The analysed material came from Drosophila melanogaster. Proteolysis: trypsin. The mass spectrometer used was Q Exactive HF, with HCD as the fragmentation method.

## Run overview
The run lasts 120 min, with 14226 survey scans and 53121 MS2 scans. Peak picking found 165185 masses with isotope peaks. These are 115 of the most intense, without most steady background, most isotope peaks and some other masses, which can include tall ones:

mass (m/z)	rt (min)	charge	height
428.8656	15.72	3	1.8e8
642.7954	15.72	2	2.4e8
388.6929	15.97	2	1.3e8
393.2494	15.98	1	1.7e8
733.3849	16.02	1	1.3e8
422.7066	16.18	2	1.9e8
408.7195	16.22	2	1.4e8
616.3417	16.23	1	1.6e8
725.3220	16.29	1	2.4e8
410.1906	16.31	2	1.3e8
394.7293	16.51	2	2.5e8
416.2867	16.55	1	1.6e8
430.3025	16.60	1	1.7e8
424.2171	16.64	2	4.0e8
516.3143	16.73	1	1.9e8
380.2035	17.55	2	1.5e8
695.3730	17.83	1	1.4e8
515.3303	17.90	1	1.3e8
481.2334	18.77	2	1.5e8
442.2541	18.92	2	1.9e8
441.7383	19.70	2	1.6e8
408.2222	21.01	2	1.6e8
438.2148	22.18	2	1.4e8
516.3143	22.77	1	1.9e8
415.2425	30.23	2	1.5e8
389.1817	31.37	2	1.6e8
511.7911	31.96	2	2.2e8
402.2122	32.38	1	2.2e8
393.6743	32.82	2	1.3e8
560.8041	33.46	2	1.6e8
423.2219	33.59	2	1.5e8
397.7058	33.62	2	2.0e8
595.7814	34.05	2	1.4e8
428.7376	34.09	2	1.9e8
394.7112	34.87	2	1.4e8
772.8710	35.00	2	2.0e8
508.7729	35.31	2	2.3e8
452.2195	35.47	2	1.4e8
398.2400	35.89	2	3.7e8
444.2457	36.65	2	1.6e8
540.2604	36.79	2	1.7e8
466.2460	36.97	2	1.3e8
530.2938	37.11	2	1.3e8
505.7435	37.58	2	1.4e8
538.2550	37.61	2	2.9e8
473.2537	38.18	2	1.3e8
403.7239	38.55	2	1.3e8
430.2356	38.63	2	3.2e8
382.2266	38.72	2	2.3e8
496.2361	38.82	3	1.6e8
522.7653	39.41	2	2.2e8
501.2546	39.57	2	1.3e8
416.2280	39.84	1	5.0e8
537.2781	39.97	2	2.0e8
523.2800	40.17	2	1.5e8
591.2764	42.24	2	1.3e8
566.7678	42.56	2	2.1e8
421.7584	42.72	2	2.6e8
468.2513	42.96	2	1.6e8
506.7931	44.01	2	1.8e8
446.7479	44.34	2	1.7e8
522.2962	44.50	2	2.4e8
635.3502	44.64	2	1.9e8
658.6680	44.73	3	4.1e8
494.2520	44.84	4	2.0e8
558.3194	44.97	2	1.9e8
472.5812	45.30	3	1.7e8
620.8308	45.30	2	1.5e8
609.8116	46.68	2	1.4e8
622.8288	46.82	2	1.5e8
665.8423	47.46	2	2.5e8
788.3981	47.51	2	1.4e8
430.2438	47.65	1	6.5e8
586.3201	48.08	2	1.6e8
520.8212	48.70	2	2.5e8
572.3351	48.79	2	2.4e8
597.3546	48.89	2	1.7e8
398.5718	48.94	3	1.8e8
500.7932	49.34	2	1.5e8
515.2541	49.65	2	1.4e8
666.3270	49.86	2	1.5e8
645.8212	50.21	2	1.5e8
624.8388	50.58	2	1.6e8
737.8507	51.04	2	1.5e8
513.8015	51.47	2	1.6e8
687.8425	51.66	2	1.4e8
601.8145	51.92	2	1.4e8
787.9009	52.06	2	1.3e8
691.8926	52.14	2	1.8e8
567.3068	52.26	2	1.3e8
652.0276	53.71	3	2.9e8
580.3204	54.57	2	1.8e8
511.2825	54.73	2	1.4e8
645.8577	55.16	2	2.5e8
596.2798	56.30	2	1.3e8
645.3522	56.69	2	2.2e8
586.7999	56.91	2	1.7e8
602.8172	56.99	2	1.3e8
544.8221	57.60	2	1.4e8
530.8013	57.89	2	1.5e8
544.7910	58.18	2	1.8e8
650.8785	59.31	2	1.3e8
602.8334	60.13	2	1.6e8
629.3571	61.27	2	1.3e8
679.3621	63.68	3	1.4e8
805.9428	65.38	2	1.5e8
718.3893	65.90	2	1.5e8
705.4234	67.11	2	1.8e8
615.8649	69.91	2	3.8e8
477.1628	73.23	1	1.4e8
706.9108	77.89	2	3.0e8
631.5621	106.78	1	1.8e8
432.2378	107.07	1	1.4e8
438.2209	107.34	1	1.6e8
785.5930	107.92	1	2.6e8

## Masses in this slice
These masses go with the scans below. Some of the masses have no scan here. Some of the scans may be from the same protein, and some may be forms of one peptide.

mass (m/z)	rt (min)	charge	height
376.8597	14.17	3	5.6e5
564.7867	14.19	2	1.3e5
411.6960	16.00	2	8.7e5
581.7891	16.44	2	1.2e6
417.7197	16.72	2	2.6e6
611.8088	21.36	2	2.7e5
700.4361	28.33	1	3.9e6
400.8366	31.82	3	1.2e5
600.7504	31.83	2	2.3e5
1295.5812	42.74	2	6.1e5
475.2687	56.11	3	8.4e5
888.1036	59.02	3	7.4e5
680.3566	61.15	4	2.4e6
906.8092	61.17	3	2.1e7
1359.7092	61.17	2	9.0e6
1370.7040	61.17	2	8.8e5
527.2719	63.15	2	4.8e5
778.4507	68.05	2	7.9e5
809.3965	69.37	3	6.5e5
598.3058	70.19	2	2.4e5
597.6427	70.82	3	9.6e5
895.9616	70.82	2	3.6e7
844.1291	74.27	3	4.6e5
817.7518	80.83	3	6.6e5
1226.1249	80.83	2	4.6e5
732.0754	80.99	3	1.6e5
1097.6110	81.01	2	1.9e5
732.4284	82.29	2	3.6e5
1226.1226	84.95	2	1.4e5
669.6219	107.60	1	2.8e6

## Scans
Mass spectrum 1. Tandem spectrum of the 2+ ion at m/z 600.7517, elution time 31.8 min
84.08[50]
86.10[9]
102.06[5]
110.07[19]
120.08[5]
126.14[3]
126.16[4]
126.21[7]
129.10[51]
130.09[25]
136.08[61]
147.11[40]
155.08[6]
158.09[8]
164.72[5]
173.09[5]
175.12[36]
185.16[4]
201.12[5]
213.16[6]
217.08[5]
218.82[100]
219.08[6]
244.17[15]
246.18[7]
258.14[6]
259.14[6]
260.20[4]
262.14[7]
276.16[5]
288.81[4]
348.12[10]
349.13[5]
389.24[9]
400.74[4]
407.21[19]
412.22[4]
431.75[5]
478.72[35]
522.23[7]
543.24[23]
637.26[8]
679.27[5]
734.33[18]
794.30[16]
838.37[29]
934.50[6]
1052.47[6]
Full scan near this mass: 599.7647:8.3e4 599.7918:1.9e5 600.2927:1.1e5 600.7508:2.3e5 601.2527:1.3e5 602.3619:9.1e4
Ranked matches:
- DEYRDDMTR (0.99)
Source protein: Dynein light intermediate chain (Dlic, Q9VZ20)
Assignments: 102.06 immonium E, 136.08 immonium Y, 158.09 y1-NH3, 175.12 y1, 217.08 a2, 259.14 y2-NH3, 407.21 y3, 478.72 y7++, 522.23 y4, 543.24 y8++, 637.26 y5, 679.27 b5, 794.30 b6

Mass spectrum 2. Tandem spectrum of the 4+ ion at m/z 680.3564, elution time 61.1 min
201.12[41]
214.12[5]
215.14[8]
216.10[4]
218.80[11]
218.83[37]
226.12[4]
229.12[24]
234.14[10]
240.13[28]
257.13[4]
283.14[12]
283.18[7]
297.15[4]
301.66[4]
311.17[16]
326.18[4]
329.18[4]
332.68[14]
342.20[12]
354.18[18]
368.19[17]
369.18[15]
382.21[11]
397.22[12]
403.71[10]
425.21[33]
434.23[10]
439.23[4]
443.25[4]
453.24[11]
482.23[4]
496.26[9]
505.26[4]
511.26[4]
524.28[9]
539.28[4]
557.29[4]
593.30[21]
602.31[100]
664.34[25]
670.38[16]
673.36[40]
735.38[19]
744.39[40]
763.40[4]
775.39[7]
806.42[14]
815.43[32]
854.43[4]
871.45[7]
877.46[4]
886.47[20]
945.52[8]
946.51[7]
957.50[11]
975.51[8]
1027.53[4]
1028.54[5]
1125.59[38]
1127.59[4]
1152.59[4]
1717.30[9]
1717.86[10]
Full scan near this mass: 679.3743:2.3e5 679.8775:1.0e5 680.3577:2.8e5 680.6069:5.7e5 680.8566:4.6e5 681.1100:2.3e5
Ranked matches:
- DLITNIGSGVGAAPAGGAAPAAAAAAPAAESK (0.99)
Source protein: Large ribosomal subunit protein P1 (RpLP1, P08570)
Assignments: 201.12 a2, 214.12 internal-GVG, 215.14 internal-IT, 216.10 internal-TN, 226.12 internal-PAG, 229.12 b2, 234.14 y2, 240.13 internal-AAP, 257.13 internal-AGGA, 283.14 internal-PAGG, 297.15 internal-GAAP, 301.66 y6++, 311.17 internal-AAPA, 329.18 internal-ITN, 342.20 b3, 354.18 internal-PAGGA, 369.18 internal-PAAE, 382.21 internal-PAAAA, 434.23 y4, 443.25 b4, 453.24 internal-PAAAAA, 505.26 y5, 539.28 b5-H2O, 557.29 b5, 602.31 y6, 670.38 b6, 673.36 y7, 744.39 y8, 775.39 y19++, 815.43 y9, 854.43 b9-NH3, 871.45 b9, 886.47 y10, 957.50 y11, 1027.53 b11, 1028.54 y12, 1125.59 y13, 1152.59 b13-NH3

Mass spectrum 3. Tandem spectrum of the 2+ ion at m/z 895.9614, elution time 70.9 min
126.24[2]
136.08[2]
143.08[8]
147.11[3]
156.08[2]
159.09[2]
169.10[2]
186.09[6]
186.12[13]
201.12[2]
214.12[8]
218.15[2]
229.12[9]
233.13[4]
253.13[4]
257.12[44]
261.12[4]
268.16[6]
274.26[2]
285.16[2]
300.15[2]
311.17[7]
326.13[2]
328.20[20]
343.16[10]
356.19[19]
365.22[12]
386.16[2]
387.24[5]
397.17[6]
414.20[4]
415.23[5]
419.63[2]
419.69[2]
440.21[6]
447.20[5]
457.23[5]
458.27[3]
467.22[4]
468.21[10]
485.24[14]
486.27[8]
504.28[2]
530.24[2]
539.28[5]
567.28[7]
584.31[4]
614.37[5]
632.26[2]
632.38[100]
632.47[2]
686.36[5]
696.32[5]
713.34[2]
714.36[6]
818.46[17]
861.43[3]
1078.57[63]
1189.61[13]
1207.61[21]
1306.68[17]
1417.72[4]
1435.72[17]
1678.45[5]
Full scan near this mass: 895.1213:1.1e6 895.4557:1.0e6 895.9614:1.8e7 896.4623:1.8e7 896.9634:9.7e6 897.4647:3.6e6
Ranked matches:
- AANVEVEPYWPGLFAK (0.99)
Source protein: Large ribosomal subunit protein P1 (RpLP1, P08570)
Assignments: 136.08 immonium Y, 143.08 b2, 147.11 y1, 159.09 immonium W, 186.09 internal-AN, 186.12 internal-NV-CO, 201.12 y2-NH3, 214.12 internal-NV, 218.15 y2, 229.12 internal-VE, 233.13 internal-PY-CO, 257.12 b3, 261.12 internal-PY, 268.16 internal-PGL, 285.16 internal-ANV, 328.20 a4, 343.16 internal-NVE, 356.19 b4, 365.22 y3, 414.20 internal-ANVE, 415.23 internal-PGLF, 447.20 internal-PYW, 467.22 b5-H2O, 468.21 b5-NH3, 485.24 b5, 486.27 internal-PGLFA, 567.28 b6-NH3, 584.31 b6, 632.38 y6, 696.32 b7-NH3, 713.34 b7, 714.36 internal-PYWPGL, 818.46 y7, 1078.57 y9, 1189.61 y10-H2O, 1207.61 y10, 1306.68 y11, 1417.72 y12-H2O, 1435.72 y12

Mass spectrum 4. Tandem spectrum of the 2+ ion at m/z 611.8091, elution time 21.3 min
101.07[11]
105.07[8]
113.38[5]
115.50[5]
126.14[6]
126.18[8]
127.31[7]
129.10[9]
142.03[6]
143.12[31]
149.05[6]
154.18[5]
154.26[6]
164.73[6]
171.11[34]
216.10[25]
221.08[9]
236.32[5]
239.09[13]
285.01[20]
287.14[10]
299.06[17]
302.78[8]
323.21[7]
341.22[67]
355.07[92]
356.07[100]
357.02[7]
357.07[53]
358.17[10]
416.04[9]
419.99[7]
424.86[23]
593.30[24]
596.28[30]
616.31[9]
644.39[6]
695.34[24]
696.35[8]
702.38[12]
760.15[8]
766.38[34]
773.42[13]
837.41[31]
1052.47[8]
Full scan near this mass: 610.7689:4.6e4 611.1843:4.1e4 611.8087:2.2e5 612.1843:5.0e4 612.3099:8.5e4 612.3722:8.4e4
Ranked matches:
- VASQAAVSNM[Oxidation]TK (0.90)
Source protein: Zinc finger protein-like 1 homolog (CG5382, Q9VD26)
Assignments: 101.07 immonium Q, 129.10 y1-H2O, 143.12 a2, 171.11 b2, 287.14 internal-ASQ, 358.17 internal-ASQA, 596.28 y5, 695.34 y6, 702.38 y7-CH4SO, 766.38 y7, 837.41 y8

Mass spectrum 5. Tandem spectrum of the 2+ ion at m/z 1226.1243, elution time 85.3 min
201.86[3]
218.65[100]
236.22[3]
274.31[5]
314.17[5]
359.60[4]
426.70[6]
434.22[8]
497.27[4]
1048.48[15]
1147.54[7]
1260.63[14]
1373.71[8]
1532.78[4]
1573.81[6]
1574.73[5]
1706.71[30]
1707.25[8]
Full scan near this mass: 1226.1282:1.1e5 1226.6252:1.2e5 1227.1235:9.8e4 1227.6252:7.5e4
Ranked matches:
- AELAC[Carbamidomethyl]VYASLILVDDDVAVTGEK (0.90)
Source protein: Large ribosomal subunit protein P1 (RpLP1, P08570)
Assignments: 314.17 b3, 434.22 y4, 1048.48 y10, 1147.54 y11, 1260.63 y12, 1373.71 y13, 1573.81 y15

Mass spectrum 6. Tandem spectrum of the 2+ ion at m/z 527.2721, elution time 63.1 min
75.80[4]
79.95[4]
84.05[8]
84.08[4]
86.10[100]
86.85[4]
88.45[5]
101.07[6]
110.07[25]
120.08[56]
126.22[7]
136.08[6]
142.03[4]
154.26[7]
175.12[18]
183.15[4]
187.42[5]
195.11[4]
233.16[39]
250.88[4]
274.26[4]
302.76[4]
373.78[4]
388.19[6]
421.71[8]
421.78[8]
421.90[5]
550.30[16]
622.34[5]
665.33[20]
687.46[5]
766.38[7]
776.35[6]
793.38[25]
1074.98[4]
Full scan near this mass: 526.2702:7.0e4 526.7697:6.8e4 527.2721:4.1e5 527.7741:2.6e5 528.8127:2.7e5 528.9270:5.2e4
Ranked matches:
- LFQDLFDR (0.95)
Source protein: non-specific serine/threonine protein kinase (gish, A0A0B4KHL4)
Assignments: 84.05 immonium Q-NH3, 86.10 immonium L/I, 101.07 immonium Q, 120.08 immonium F, 175.12 y1, 233.16 a2, 388.19 y6-H2O++, 550.30 y4, 665.33 y5, 776.35 y6-NH3, 793.38 y6

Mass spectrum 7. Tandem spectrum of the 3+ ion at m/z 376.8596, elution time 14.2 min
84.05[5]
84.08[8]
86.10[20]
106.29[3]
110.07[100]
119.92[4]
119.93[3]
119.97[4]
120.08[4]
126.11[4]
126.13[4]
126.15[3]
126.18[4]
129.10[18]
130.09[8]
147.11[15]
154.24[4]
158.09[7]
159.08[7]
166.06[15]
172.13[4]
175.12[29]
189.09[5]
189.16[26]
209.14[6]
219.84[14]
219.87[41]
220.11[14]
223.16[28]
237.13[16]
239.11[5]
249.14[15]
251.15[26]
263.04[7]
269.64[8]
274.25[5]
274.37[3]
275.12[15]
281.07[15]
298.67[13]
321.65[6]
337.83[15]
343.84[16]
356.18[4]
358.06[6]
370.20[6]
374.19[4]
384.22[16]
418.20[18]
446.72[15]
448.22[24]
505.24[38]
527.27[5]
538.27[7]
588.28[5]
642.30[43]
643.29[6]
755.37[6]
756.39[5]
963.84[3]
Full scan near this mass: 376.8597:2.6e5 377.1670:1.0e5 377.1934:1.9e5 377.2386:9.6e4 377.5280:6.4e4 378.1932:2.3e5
Ranked matches:
- VHHIHSGGER (0.99)
Source protein: Zinc finger protein-like 1 homolog (CG5382, Q9VD26)
Assignments: 84.05 immonium E-H2O, 86.10 immonium L/I, 110.07 immonium H, 158.09 y1-NH3, 175.12 y1, 209.14 a2, 237.13 b2, 321.65 y6++, 343.84 y9+++, 356.18 b3-H2O, 374.19 b3, 418.20 y4, 446.72 y8++, 505.24 y5, 642.30 y6, 755.37 y7

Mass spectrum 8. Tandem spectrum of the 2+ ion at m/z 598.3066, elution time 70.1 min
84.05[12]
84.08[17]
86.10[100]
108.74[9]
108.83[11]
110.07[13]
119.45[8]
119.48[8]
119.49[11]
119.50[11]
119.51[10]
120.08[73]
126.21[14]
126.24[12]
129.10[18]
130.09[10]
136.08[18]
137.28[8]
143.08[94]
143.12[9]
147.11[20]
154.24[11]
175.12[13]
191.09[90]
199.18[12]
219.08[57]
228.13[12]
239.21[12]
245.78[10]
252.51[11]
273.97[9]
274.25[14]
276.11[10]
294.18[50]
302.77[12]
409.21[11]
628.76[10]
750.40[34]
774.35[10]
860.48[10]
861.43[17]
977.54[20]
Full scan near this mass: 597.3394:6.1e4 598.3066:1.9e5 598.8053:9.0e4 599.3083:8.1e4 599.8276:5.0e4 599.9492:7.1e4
Ranked matches:
- SMVQDLLDFK (0.99)
Source protein: Cullin-4A (Cul4, Q5BI50)
Assignments: 84.05 immonium Q-NH3, 84.08 immonium K-NH3, 86.10 immonium L/I, 120.08 immonium F, 129.10 y1-H2O, 130.09 y1-NH3, 147.11 y1, 191.09 a2, 219.08 b2, 228.13 internal-VQ, 294.18 y2, 409.21 y3, 750.40 y6, 861.43 y7-NH3, 977.54 y8

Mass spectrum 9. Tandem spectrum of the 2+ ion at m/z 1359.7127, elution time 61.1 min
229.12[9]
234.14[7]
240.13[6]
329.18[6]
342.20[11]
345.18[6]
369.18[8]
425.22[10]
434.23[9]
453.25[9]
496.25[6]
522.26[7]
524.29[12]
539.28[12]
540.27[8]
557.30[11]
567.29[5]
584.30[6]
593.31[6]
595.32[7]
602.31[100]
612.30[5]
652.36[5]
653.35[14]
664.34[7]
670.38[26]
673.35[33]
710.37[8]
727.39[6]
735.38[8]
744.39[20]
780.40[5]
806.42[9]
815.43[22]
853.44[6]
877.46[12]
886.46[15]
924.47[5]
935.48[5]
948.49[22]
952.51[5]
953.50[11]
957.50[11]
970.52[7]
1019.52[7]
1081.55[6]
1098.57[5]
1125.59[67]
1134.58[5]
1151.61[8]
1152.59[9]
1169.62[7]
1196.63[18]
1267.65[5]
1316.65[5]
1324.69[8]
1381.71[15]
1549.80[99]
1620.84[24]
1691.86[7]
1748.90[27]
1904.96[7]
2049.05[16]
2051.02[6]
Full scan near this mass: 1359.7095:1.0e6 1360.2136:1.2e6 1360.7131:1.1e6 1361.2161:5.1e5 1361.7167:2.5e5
Same neutral mass as scan 2, in a different charge state and at about the same time. The peaks in common include scan 2's y4, y6, y7, y8, y9, y10, y11 and y13.
Ranked matches:
- DLITNIGSGVGAAPAGGAAPAAAAAAPAAESK (0.99)
Source protein: Large ribosomal subunit protein P1 (RpLP1, P08570)
Assignments: 229.12 b2, 234.14 y2, 240.13 internal-AAP, 329.18 internal-ITN, 342.20 b3, 345.18 y3-H2O, 369.18 internal-PAAE, 434.23 y4, 453.25 internal-PAAAAA, 539.28 b5-H2O, 540.27 b5-NH3, 557.30 b5, 584.30 y6-H2O, 602.31 y6, 652.36 b6-H2O, 653.35 b6-NH3, 670.38 b6, 673.35 y7, 710.37 b7-NH3, 744.39 y8, 815.43 y9, 853.44 b9-H2O, 886.46 y10, 924.47 y23++, 952.51 b10-H2O, 953.50 b10-NH3, 957.50 y11, 970.52 b10, 1081.55 y27++, 1098.57 b12, 1125.59 y13, 1151.61 b13-H2O, 1152.59 b13-NH3, 1169.62 b13, 1196.63 y14, 1267.65 y15, 1324.69 y16, 1381.71 y17, 1549.80 y19, 1620.84 y20, 1691.86 y21, 1748.90 y22, 1904.96 y24, 2049.05 y26

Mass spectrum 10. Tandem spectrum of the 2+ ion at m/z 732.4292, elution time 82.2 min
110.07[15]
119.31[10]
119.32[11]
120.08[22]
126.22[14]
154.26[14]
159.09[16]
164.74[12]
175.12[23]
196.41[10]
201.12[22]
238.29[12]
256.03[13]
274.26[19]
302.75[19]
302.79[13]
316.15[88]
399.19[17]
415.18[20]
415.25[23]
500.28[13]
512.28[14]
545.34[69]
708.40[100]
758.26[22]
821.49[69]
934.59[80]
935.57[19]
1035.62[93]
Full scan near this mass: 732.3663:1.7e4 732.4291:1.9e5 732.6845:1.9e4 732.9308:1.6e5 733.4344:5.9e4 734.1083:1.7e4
Ranked matches:
- LSDLTLLYGLLSR (0.99)
Source protein: Cullin-4A (Cul4, Q5BI50)
Assignments: 175.12 y1, 201.12 b2, 316.15 b3, 545.34 y5, 708.40 y6, 821.49 y7, 1035.62 y9

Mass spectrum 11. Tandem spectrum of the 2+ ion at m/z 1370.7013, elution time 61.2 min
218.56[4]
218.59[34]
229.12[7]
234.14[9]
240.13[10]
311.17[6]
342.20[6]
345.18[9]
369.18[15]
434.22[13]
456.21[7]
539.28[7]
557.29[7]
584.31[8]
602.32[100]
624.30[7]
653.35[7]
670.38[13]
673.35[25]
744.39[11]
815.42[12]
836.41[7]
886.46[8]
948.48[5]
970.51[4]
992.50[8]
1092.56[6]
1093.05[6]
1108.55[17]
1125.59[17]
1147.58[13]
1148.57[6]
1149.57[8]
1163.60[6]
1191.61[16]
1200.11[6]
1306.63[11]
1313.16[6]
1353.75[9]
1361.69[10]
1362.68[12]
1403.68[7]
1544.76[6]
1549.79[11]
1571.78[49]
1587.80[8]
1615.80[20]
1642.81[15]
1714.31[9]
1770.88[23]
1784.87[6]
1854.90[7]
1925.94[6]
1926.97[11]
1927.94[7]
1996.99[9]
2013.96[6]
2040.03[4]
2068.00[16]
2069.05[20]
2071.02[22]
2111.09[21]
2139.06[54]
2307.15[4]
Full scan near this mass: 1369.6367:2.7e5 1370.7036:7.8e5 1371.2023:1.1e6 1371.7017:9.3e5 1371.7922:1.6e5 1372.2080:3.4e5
Ranked matches: no peptide assigned

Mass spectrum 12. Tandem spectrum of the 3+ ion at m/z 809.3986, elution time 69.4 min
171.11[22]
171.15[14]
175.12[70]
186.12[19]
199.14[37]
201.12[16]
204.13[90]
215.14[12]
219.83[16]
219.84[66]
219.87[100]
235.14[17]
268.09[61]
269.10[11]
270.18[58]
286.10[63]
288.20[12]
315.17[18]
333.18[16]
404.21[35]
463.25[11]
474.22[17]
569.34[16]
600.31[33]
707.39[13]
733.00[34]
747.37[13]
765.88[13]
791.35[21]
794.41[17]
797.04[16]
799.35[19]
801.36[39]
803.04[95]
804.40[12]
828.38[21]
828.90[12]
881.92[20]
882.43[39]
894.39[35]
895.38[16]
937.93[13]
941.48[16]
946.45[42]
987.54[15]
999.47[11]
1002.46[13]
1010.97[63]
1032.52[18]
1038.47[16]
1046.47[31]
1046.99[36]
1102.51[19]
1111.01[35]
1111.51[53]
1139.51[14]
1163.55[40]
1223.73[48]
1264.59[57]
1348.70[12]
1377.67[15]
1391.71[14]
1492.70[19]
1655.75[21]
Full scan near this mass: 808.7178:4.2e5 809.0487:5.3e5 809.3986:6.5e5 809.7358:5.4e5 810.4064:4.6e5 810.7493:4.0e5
Ranked matches:
- DSTVAVVVYDITNTNSFHQTSK (0.90)
Source protein: Ras-related protein Rab6 (Rab6, O18334)
Assignments: 286.10 b3-H2O, 463.25 y4, 474.22 b5, 600.31 y5, 747.37 y6, 828.38 y14++, 1163.55 y10, 1264.59 y11, 1377.67 b13, 1492.70 y13, 1655.75 y14

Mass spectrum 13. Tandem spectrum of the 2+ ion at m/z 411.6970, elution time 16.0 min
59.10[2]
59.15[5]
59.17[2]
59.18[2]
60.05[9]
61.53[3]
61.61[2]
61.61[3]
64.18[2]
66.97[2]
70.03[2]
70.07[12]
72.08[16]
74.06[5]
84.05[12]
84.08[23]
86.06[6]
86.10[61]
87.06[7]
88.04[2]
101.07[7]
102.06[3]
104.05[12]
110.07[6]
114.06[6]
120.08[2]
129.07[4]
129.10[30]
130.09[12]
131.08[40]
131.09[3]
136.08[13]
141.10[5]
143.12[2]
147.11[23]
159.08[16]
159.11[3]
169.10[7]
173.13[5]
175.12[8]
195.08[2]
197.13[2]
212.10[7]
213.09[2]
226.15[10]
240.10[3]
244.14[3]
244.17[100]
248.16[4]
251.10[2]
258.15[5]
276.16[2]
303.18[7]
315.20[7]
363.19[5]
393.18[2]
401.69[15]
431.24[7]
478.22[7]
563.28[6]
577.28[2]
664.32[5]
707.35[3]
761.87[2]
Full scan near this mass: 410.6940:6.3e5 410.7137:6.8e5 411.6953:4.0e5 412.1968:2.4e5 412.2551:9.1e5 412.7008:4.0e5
Ranked matches:
- SASVDSEK (0.99)
Source protein: Cullin-4A (Cul4, Q5BI50)
Assignments: 60.05 a1, 72.08 immonium V, 84.05 immonium E-H2O, 84.08 immonium K-NH3, 88.04 immonium D, 102.06 immonium E, 129.10 y1-H2O, 130.09 y1-NH3, 131.08 a2, 131.09 y1-NH3 M+1, 147.11 y1, 159.08 b2, 258.15 y2-H2O, 276.16 y2, 363.19 y3, 478.22 y4, 577.28 y5, 664.32 y6

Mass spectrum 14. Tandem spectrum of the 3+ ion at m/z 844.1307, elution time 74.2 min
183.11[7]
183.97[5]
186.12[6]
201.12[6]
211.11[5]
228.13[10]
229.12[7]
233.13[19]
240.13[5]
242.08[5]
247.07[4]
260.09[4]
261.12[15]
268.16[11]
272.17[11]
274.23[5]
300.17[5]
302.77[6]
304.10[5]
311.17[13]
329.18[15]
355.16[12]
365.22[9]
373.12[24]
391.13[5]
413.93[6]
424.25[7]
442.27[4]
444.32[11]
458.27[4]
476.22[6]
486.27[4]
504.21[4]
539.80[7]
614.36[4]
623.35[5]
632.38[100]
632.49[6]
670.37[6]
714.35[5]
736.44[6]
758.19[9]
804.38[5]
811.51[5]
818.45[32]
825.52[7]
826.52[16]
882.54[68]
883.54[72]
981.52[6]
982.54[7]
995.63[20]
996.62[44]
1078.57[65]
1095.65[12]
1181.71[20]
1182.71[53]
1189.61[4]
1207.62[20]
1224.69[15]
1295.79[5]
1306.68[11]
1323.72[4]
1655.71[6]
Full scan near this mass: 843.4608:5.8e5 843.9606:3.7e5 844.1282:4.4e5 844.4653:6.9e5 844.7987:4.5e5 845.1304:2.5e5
Compared with scan 3, this peptide measures about 739.46 Da heavier. Shared peaks include scan 3's y3, y6, y7, y9, y10 and y11. Shifted by that mass: that scan's b2 to 882.54 (b8 here), b4 to 1095.65 (b10 here), b5 to 1224.69 (b11 here).
Ranked matches:
- INTILK[Carbamidomethyl]AANVEVEPYWPGLFAK (0.70)
Source protein: Large ribosomal subunit protein P1 (RpLP1, P08570), if the peptide is right
Assignments: 183.11 y3++, 201.12 y2-NH3, 211.11 b2-NH3, 228.13 b2, 229.12 internal-VE, 233.13 internal-PY-CO, 261.12 internal-PY, 268.16 y5++, 311.17 b3-H2O, 329.18 b3, 365.22 y3, 424.25 b4-H2O, 442.27 b4, 486.27 internal-PGLFA, 539.80 y9++, 632.38 y6, 811.51 b7, 818.45 y7, 882.54 b8, 883.54 b8 M+1, 981.52 y8, 1078.57 y9, 1095.65 b10, 1189.61 y10-H2O, 1207.62 y10, 1224.69 b11, 1306.68 y11

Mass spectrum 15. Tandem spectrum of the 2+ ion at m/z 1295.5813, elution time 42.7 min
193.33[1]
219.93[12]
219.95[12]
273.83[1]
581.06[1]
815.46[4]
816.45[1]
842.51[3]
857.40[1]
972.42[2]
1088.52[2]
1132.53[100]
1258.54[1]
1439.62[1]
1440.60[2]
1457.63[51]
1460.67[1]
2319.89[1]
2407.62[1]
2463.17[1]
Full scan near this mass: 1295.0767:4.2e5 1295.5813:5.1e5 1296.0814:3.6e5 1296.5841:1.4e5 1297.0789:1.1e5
Ranked matches: no confident match

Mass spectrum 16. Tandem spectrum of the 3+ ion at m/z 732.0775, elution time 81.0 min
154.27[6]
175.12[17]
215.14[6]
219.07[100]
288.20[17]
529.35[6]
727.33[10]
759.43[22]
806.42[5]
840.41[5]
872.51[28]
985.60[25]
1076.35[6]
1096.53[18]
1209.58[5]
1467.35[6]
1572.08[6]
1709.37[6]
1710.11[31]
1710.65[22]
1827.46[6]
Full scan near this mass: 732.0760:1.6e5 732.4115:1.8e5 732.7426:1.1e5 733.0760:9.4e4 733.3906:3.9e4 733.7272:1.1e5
Ranked matches:
- LTADPNDLQQILLETQLLR (0.99)
Source protein: Extended synaptotagmin-like protein 2, isoform C (Esyt2, A0A0B4K6F9)
Assignments: 175.12 y1, 215.14 b2, 288.20 y2, 529.35 y4, 727.33 b7, 759.43 y6, 840.41 b8, 872.51 y7, 985.60 y8, 1096.53 b10

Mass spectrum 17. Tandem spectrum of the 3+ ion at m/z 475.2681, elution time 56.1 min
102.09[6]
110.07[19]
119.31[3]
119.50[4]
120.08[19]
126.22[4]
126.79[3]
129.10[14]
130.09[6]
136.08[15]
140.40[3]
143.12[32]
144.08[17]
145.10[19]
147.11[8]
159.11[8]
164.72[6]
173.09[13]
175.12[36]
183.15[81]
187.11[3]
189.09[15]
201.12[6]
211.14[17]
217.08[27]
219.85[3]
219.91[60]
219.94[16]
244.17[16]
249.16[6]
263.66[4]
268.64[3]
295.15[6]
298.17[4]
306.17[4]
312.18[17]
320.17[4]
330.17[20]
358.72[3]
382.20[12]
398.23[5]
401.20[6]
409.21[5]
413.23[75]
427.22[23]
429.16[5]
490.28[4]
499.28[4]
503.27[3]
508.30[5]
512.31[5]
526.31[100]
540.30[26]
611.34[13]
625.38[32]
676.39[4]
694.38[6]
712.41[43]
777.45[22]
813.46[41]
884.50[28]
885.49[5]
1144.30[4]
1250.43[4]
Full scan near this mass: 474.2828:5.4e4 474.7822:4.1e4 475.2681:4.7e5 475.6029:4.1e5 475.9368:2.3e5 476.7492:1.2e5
Ranked matches:
- PISELATSVLTHR (0.99)
Source protein: Extended synaptotagmin-like protein 2, isoform C (Esyt2, A0A0B4K6F9)
Assignments: 110.07 immonium H, 145.10 internal-AT-CO, 159.11 internal-SV-CO, 173.09 internal-AT, 175.12 y1, 183.15 a2, 187.11 internal-SV, 189.09 internal-TS, 201.12 internal-IS, 211.14 b2, 217.08 internal-SE, 263.66 y4++, 295.15 y2-NH3, 298.17 b3, 312.18 y2, 330.17 internal-ISE, 398.23 y7-H2O++, 401.20 internal-SELA, 409.21 b4-H2O, 413.23 y3, 427.22 b4, 490.28 y9-H2O++, 508.30 y4-H2O, 512.31 a5, 526.31 y4, 540.30 b5, 611.34 b6, 625.38 y5, 694.38 b7-H2O, 712.41 y6, 813.46 y7, 884.50 y8

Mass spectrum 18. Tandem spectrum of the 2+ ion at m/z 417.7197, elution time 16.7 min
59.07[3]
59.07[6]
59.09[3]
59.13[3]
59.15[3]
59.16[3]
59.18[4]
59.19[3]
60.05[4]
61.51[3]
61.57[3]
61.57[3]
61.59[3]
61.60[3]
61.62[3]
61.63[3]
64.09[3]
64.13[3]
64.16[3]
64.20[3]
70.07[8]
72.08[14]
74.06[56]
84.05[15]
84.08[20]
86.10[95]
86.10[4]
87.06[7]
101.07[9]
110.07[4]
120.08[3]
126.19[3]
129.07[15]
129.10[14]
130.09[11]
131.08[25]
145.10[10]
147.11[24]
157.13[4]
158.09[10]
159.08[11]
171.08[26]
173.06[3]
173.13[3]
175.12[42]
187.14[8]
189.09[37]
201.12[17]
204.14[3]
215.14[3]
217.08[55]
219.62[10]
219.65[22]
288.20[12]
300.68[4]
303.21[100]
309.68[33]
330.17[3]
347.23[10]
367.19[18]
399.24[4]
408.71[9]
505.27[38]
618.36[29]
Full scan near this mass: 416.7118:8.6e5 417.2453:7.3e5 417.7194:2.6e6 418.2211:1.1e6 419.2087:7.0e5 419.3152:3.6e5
Ranked matches:
- TDLSDKR (0.95)
Source protein: Ras-related protein Rab6 (Rab6, O18334)
Assignments: 60.05 immonium S, 74.06 a1, 84.08 immonium K-NH3, 86.10 immonium L/I, 158.09 y1-NH3, 173.13 internal-LS-CO, 175.12 y1, 189.09 a2, 201.12 internal-LS, 217.08 b2, 300.68 y5-H2O++, 303.21 y2, 309.68 y5++, 330.17 b3, 367.19 y6++, 408.71 prec-H2O++, 505.27 y4, 618.36 y5

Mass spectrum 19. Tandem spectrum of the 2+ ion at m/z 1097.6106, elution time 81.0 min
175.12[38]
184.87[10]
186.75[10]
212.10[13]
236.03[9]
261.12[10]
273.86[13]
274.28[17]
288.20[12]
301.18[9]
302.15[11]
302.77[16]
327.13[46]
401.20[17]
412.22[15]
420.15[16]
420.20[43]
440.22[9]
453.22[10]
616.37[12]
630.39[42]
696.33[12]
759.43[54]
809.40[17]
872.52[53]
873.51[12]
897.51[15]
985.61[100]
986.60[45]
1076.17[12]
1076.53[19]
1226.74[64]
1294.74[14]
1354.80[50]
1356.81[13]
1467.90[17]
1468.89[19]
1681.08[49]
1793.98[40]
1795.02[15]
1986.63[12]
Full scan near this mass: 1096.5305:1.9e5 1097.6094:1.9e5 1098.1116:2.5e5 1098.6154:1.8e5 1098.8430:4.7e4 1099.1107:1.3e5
The same neutral mass as scan 16, in a different charge state and at about the same time. Recurring here: that scan's y1, y2, y6, y7 and y8.
Ranked matches:
- LTADPNDLQQILLETQLLR (0.99)
Source protein: Extended synaptotagmin-like protein 2, isoform C (Esyt2, A0A0B4K6F9)
Assignments: 175.12 y1, 212.10 internal-PN, 288.20 y2, 327.13 internal-DPN, 401.20 b4, 630.39 y5, 696.33 internal-PNDLQQ, 759.43 y6, 872.52 y7, 897.51 y15++, 985.61 y8, 1226.74 y10, 1354.80 y11, 1467.90 y12, 1793.98 y15

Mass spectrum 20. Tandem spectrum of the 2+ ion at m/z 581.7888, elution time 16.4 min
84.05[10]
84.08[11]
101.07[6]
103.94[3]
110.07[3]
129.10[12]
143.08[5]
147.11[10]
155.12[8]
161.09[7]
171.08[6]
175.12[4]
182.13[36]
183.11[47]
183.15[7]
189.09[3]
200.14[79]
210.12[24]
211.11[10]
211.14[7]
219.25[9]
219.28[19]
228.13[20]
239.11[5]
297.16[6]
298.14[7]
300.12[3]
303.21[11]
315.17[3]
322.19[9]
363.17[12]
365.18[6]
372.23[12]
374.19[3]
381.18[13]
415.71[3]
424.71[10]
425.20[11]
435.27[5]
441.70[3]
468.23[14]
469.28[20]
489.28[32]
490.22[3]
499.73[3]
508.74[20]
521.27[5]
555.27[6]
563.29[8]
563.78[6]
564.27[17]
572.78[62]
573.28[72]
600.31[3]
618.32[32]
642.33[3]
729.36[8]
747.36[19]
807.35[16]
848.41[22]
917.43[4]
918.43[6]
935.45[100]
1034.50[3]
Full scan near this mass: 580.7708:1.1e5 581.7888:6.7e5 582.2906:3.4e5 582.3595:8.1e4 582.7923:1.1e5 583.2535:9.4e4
Ranked matches:
- QVSTEEGERK (0.99)
Source protein: Ras-related protein Rab6 (Rab6, O18334)
Assignments: 84.05 immonium E-H2O, 84.08 immonium K-NH3, 101.07 a1, 129.10 y1-H2O, 147.11 y1, 161.09 internal-ST-CO, 171.08 internal-ST-H2O, 189.09 internal-ST, 200.14 a2, 210.12 b2-H2O, 211.11 b2-NH3, 228.13 b2, 297.16 b3-H2O, 298.14 b3-NH3, 303.21 y2, 315.17 b3, 365.18 y6-H2O++, 374.19 y6++, 415.71 y7-H2O++, 424.71 y7++, 468.23 y8++, 489.28 y4, 499.73 b9-H2O++, 508.74 b9++, 572.78 prec-H2O++, 573.28 prec-NH3++, 600.31 y5-H2O, 618.32 y5, 729.36 y6-H2O, 747.36 y6, 848.41 y7, 917.43 y8-H2O, 935.45 y8

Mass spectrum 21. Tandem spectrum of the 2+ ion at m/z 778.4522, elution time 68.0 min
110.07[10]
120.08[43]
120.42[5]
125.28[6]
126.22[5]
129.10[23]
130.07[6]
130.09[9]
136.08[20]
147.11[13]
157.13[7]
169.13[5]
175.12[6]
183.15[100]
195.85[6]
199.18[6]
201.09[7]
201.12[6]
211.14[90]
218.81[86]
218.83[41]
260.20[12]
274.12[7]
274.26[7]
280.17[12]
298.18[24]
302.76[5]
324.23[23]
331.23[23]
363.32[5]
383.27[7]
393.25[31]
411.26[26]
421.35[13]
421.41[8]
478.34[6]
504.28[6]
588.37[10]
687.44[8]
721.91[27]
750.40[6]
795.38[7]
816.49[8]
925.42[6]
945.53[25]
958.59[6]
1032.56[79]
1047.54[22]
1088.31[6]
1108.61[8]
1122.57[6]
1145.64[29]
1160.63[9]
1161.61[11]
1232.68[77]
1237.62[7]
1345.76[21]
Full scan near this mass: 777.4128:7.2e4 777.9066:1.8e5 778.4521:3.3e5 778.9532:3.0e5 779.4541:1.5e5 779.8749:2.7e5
Ranked matches:
- LPISLSEEVSAVALK (0.99)
Source protein: Extended synaptotagmin-like protein 2, isoform C (Esyt2, A0A0B4K6F9)
Assignments: 129.10 y1-H2O, 130.09 y1-NH3, 147.11 y1, 183.15 a2, 201.12 internal-IS, 211.14 b2, 260.20 y2, 280.17 internal-PIS-H2O, 298.18 internal-PIS, 324.23 b3, 331.23 y3, 383.27 a4, 393.25 b4-H2O, 411.26 b4, 588.37 y6, 687.44 y7, 721.91 y14++, 816.49 y8, 945.53 y9, 1032.56 y10, 1145.64 y11, 1232.68 y12, 1345.76 y13

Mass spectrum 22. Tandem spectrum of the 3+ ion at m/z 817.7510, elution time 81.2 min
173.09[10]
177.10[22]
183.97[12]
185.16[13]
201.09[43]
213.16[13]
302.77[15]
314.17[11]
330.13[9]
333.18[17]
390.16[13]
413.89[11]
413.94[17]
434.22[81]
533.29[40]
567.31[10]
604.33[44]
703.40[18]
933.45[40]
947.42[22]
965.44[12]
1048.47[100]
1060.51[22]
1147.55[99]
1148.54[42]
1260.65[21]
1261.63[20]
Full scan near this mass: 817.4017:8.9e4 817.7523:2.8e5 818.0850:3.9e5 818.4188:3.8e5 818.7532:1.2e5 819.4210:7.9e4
The same neutral mass as scan 5, in a different charge state, but 4 min earlier. Shared peaks include scan 5's b3, y4, y10, y11 and y12.
Ranked matches:
- AELAC[Carbamidomethyl]VYASLILVDDDVAVTGEK (0.99)
Source protein: Large ribosomal subunit protein P1 (RpLP1, P08570)
Assignments: 173.09 a2, 185.16 internal-LV-CO, 201.09 b2, 213.16 internal-LV, 314.17 b3, 330.13 internal-VDD, 333.18 y3, 434.22 y4, 533.29 y5, 604.33 y6, 703.40 y7, 933.45 y9, 947.42 b9-H2O, 965.44 b9, 1048.47 y10, 1060.51 b10-H2O, 1147.55 y11, 1260.65 y12

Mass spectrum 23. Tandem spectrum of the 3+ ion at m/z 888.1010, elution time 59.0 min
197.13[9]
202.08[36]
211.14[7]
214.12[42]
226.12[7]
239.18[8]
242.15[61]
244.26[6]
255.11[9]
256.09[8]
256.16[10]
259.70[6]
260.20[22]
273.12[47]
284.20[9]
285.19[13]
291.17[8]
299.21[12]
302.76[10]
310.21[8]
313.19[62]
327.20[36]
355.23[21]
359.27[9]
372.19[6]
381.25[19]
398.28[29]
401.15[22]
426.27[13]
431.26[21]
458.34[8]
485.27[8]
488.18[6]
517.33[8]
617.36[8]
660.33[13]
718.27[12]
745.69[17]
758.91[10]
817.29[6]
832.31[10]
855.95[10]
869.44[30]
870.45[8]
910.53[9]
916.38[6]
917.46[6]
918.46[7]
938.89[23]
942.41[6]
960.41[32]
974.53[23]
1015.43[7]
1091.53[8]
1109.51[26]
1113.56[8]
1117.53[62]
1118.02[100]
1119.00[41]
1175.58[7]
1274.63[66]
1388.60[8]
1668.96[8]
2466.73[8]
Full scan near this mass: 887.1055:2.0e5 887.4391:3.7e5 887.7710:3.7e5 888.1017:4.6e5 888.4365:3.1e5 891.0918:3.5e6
Ranked matches:
- VAAALPGMDSTEN[Deamidated]KPSEDMQEVVLK at M+2 (0.65)
- VAAALPGMDSTENKPSEDMQEVVLK at M+3 (0.20)
A deamidated peptide is hard to tell from a heavier isotope of the unmodified one.
Source protein: Ras-related protein Rab6 (Rab6, O18334)
Assignments (best match): 214.12 internal-AAA, 242.15 b3, 256.16 internal-AAL, 260.20 y2, 285.19 a4, 313.19 b4, 327.20 internal-AAAL, 359.27 y3, 398.28 a5, 401.15 internal-PGMD, 426.27 b5, 458.34 y4, 488.18 internal-PGMDS, 1109.51 y20-NH3++, 1118.02 y20++, 1274.63 y11

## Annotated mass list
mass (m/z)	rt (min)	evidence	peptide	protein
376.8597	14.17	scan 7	VHHIHSGGER	CG5382
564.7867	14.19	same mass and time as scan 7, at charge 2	VHHIHSGGER	CG5382
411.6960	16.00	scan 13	SASVDSEK	Cul4
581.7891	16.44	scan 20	QVSTEEGERK	Rab6
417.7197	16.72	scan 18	TDLSDKR	Rab6
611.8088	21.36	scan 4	VASQAAVSNM[Oxidation]TK	CG5382
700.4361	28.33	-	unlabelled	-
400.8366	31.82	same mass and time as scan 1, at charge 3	DEYRDDMTR	Dlic
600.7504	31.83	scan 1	DEYRDDMTR	Dlic
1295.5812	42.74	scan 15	unlabelled	-
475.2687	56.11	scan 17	PISELATSVLTHR	Esyt2
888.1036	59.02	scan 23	VAAALPGMDSTEN[Deamidated]KPSEDMQEVVLK at M+2 (uncertain)	Rab6
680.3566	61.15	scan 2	DLITNIGSGVGAAPAGGAAPAAAAAAPAAESK	RpLP1
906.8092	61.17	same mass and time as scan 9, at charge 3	DLITNIGSGVGAAPAGGAAPAAAAAAPAAESK	RpLP1
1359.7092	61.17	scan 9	DLITNIGSGVGAAPAGGAAPAAAAAAPAAESK	RpLP1
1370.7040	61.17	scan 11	unlabelled	-
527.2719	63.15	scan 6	LFQDLFDR	gish
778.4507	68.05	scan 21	LPISLSEEVSAVALK	Esyt2
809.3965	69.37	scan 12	DSTVAVVVYDITNTNSFHQTSK	Rab6
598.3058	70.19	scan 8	SMVQDLLDFK	Cul4
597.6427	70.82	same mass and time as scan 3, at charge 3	AANVEVEPYWPGLFAK	RpLP1
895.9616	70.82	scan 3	AANVEVEPYWPGLFAK	RpLP1
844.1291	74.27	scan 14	INTILK[Carbamidomethyl]AANVEVEPYWPGLFAK (uncertain)	RpLP1, if the peptide is right
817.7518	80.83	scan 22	AELAC[Carbamidomethyl]VYASLILVDDDVAVTGEK	RpLP1
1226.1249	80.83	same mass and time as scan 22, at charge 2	AELAC[Carbamidomethyl]VYASLILVDDDVAVTGEK	RpLP1
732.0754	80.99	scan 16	LTADPNDLQQILLETQLLR	Esyt2
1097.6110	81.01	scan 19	LTADPNDLQQILLETQLLR	Esyt2
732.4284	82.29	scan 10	LSDLTLLYGLLSR	Cul4
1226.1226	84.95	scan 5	AELAC[Carbamidomethyl]VYASLILVDDDVAVTGEK	RpLP1
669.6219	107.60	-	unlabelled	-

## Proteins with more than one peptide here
- Scans 2, 3, 5, 9 and 22: 3 peptides of Large ribosomal subunit protein P1 (RpLP1, P08570). These scans cover residues 5-27, 34-49 and 58-89 of its 112 residues. Scan 14 may belong here too.
- Scans 4 and 7: 2 peptides of Zinc finger protein-like 1 homolog (CG5382, Q9VD26). These scans cover residues 152-173 of its 299 residues.
- Scans 8, 10 and 13: 3 peptides of Cullin-4A (Cul4, Q5BI50). These scans cover residues 377-389, 421-430 and 527-534 of its 821 residues.
- Scans 12, 18, 20 and 23: 4 peptides of Ras-related protein Rab6 (Rab6, O18334). These scans cover residues 84-105, 127-143 and 169-193 of its 208 residues.
- Scans 16, 17, 19 and 21: 3 peptides of Extended synaptotagmin-like protein 2, isoform C (Esyt2, A0A0B4K6F9). These scans cover residues 328-342, 474-492 and 695-707 of its 853 residues.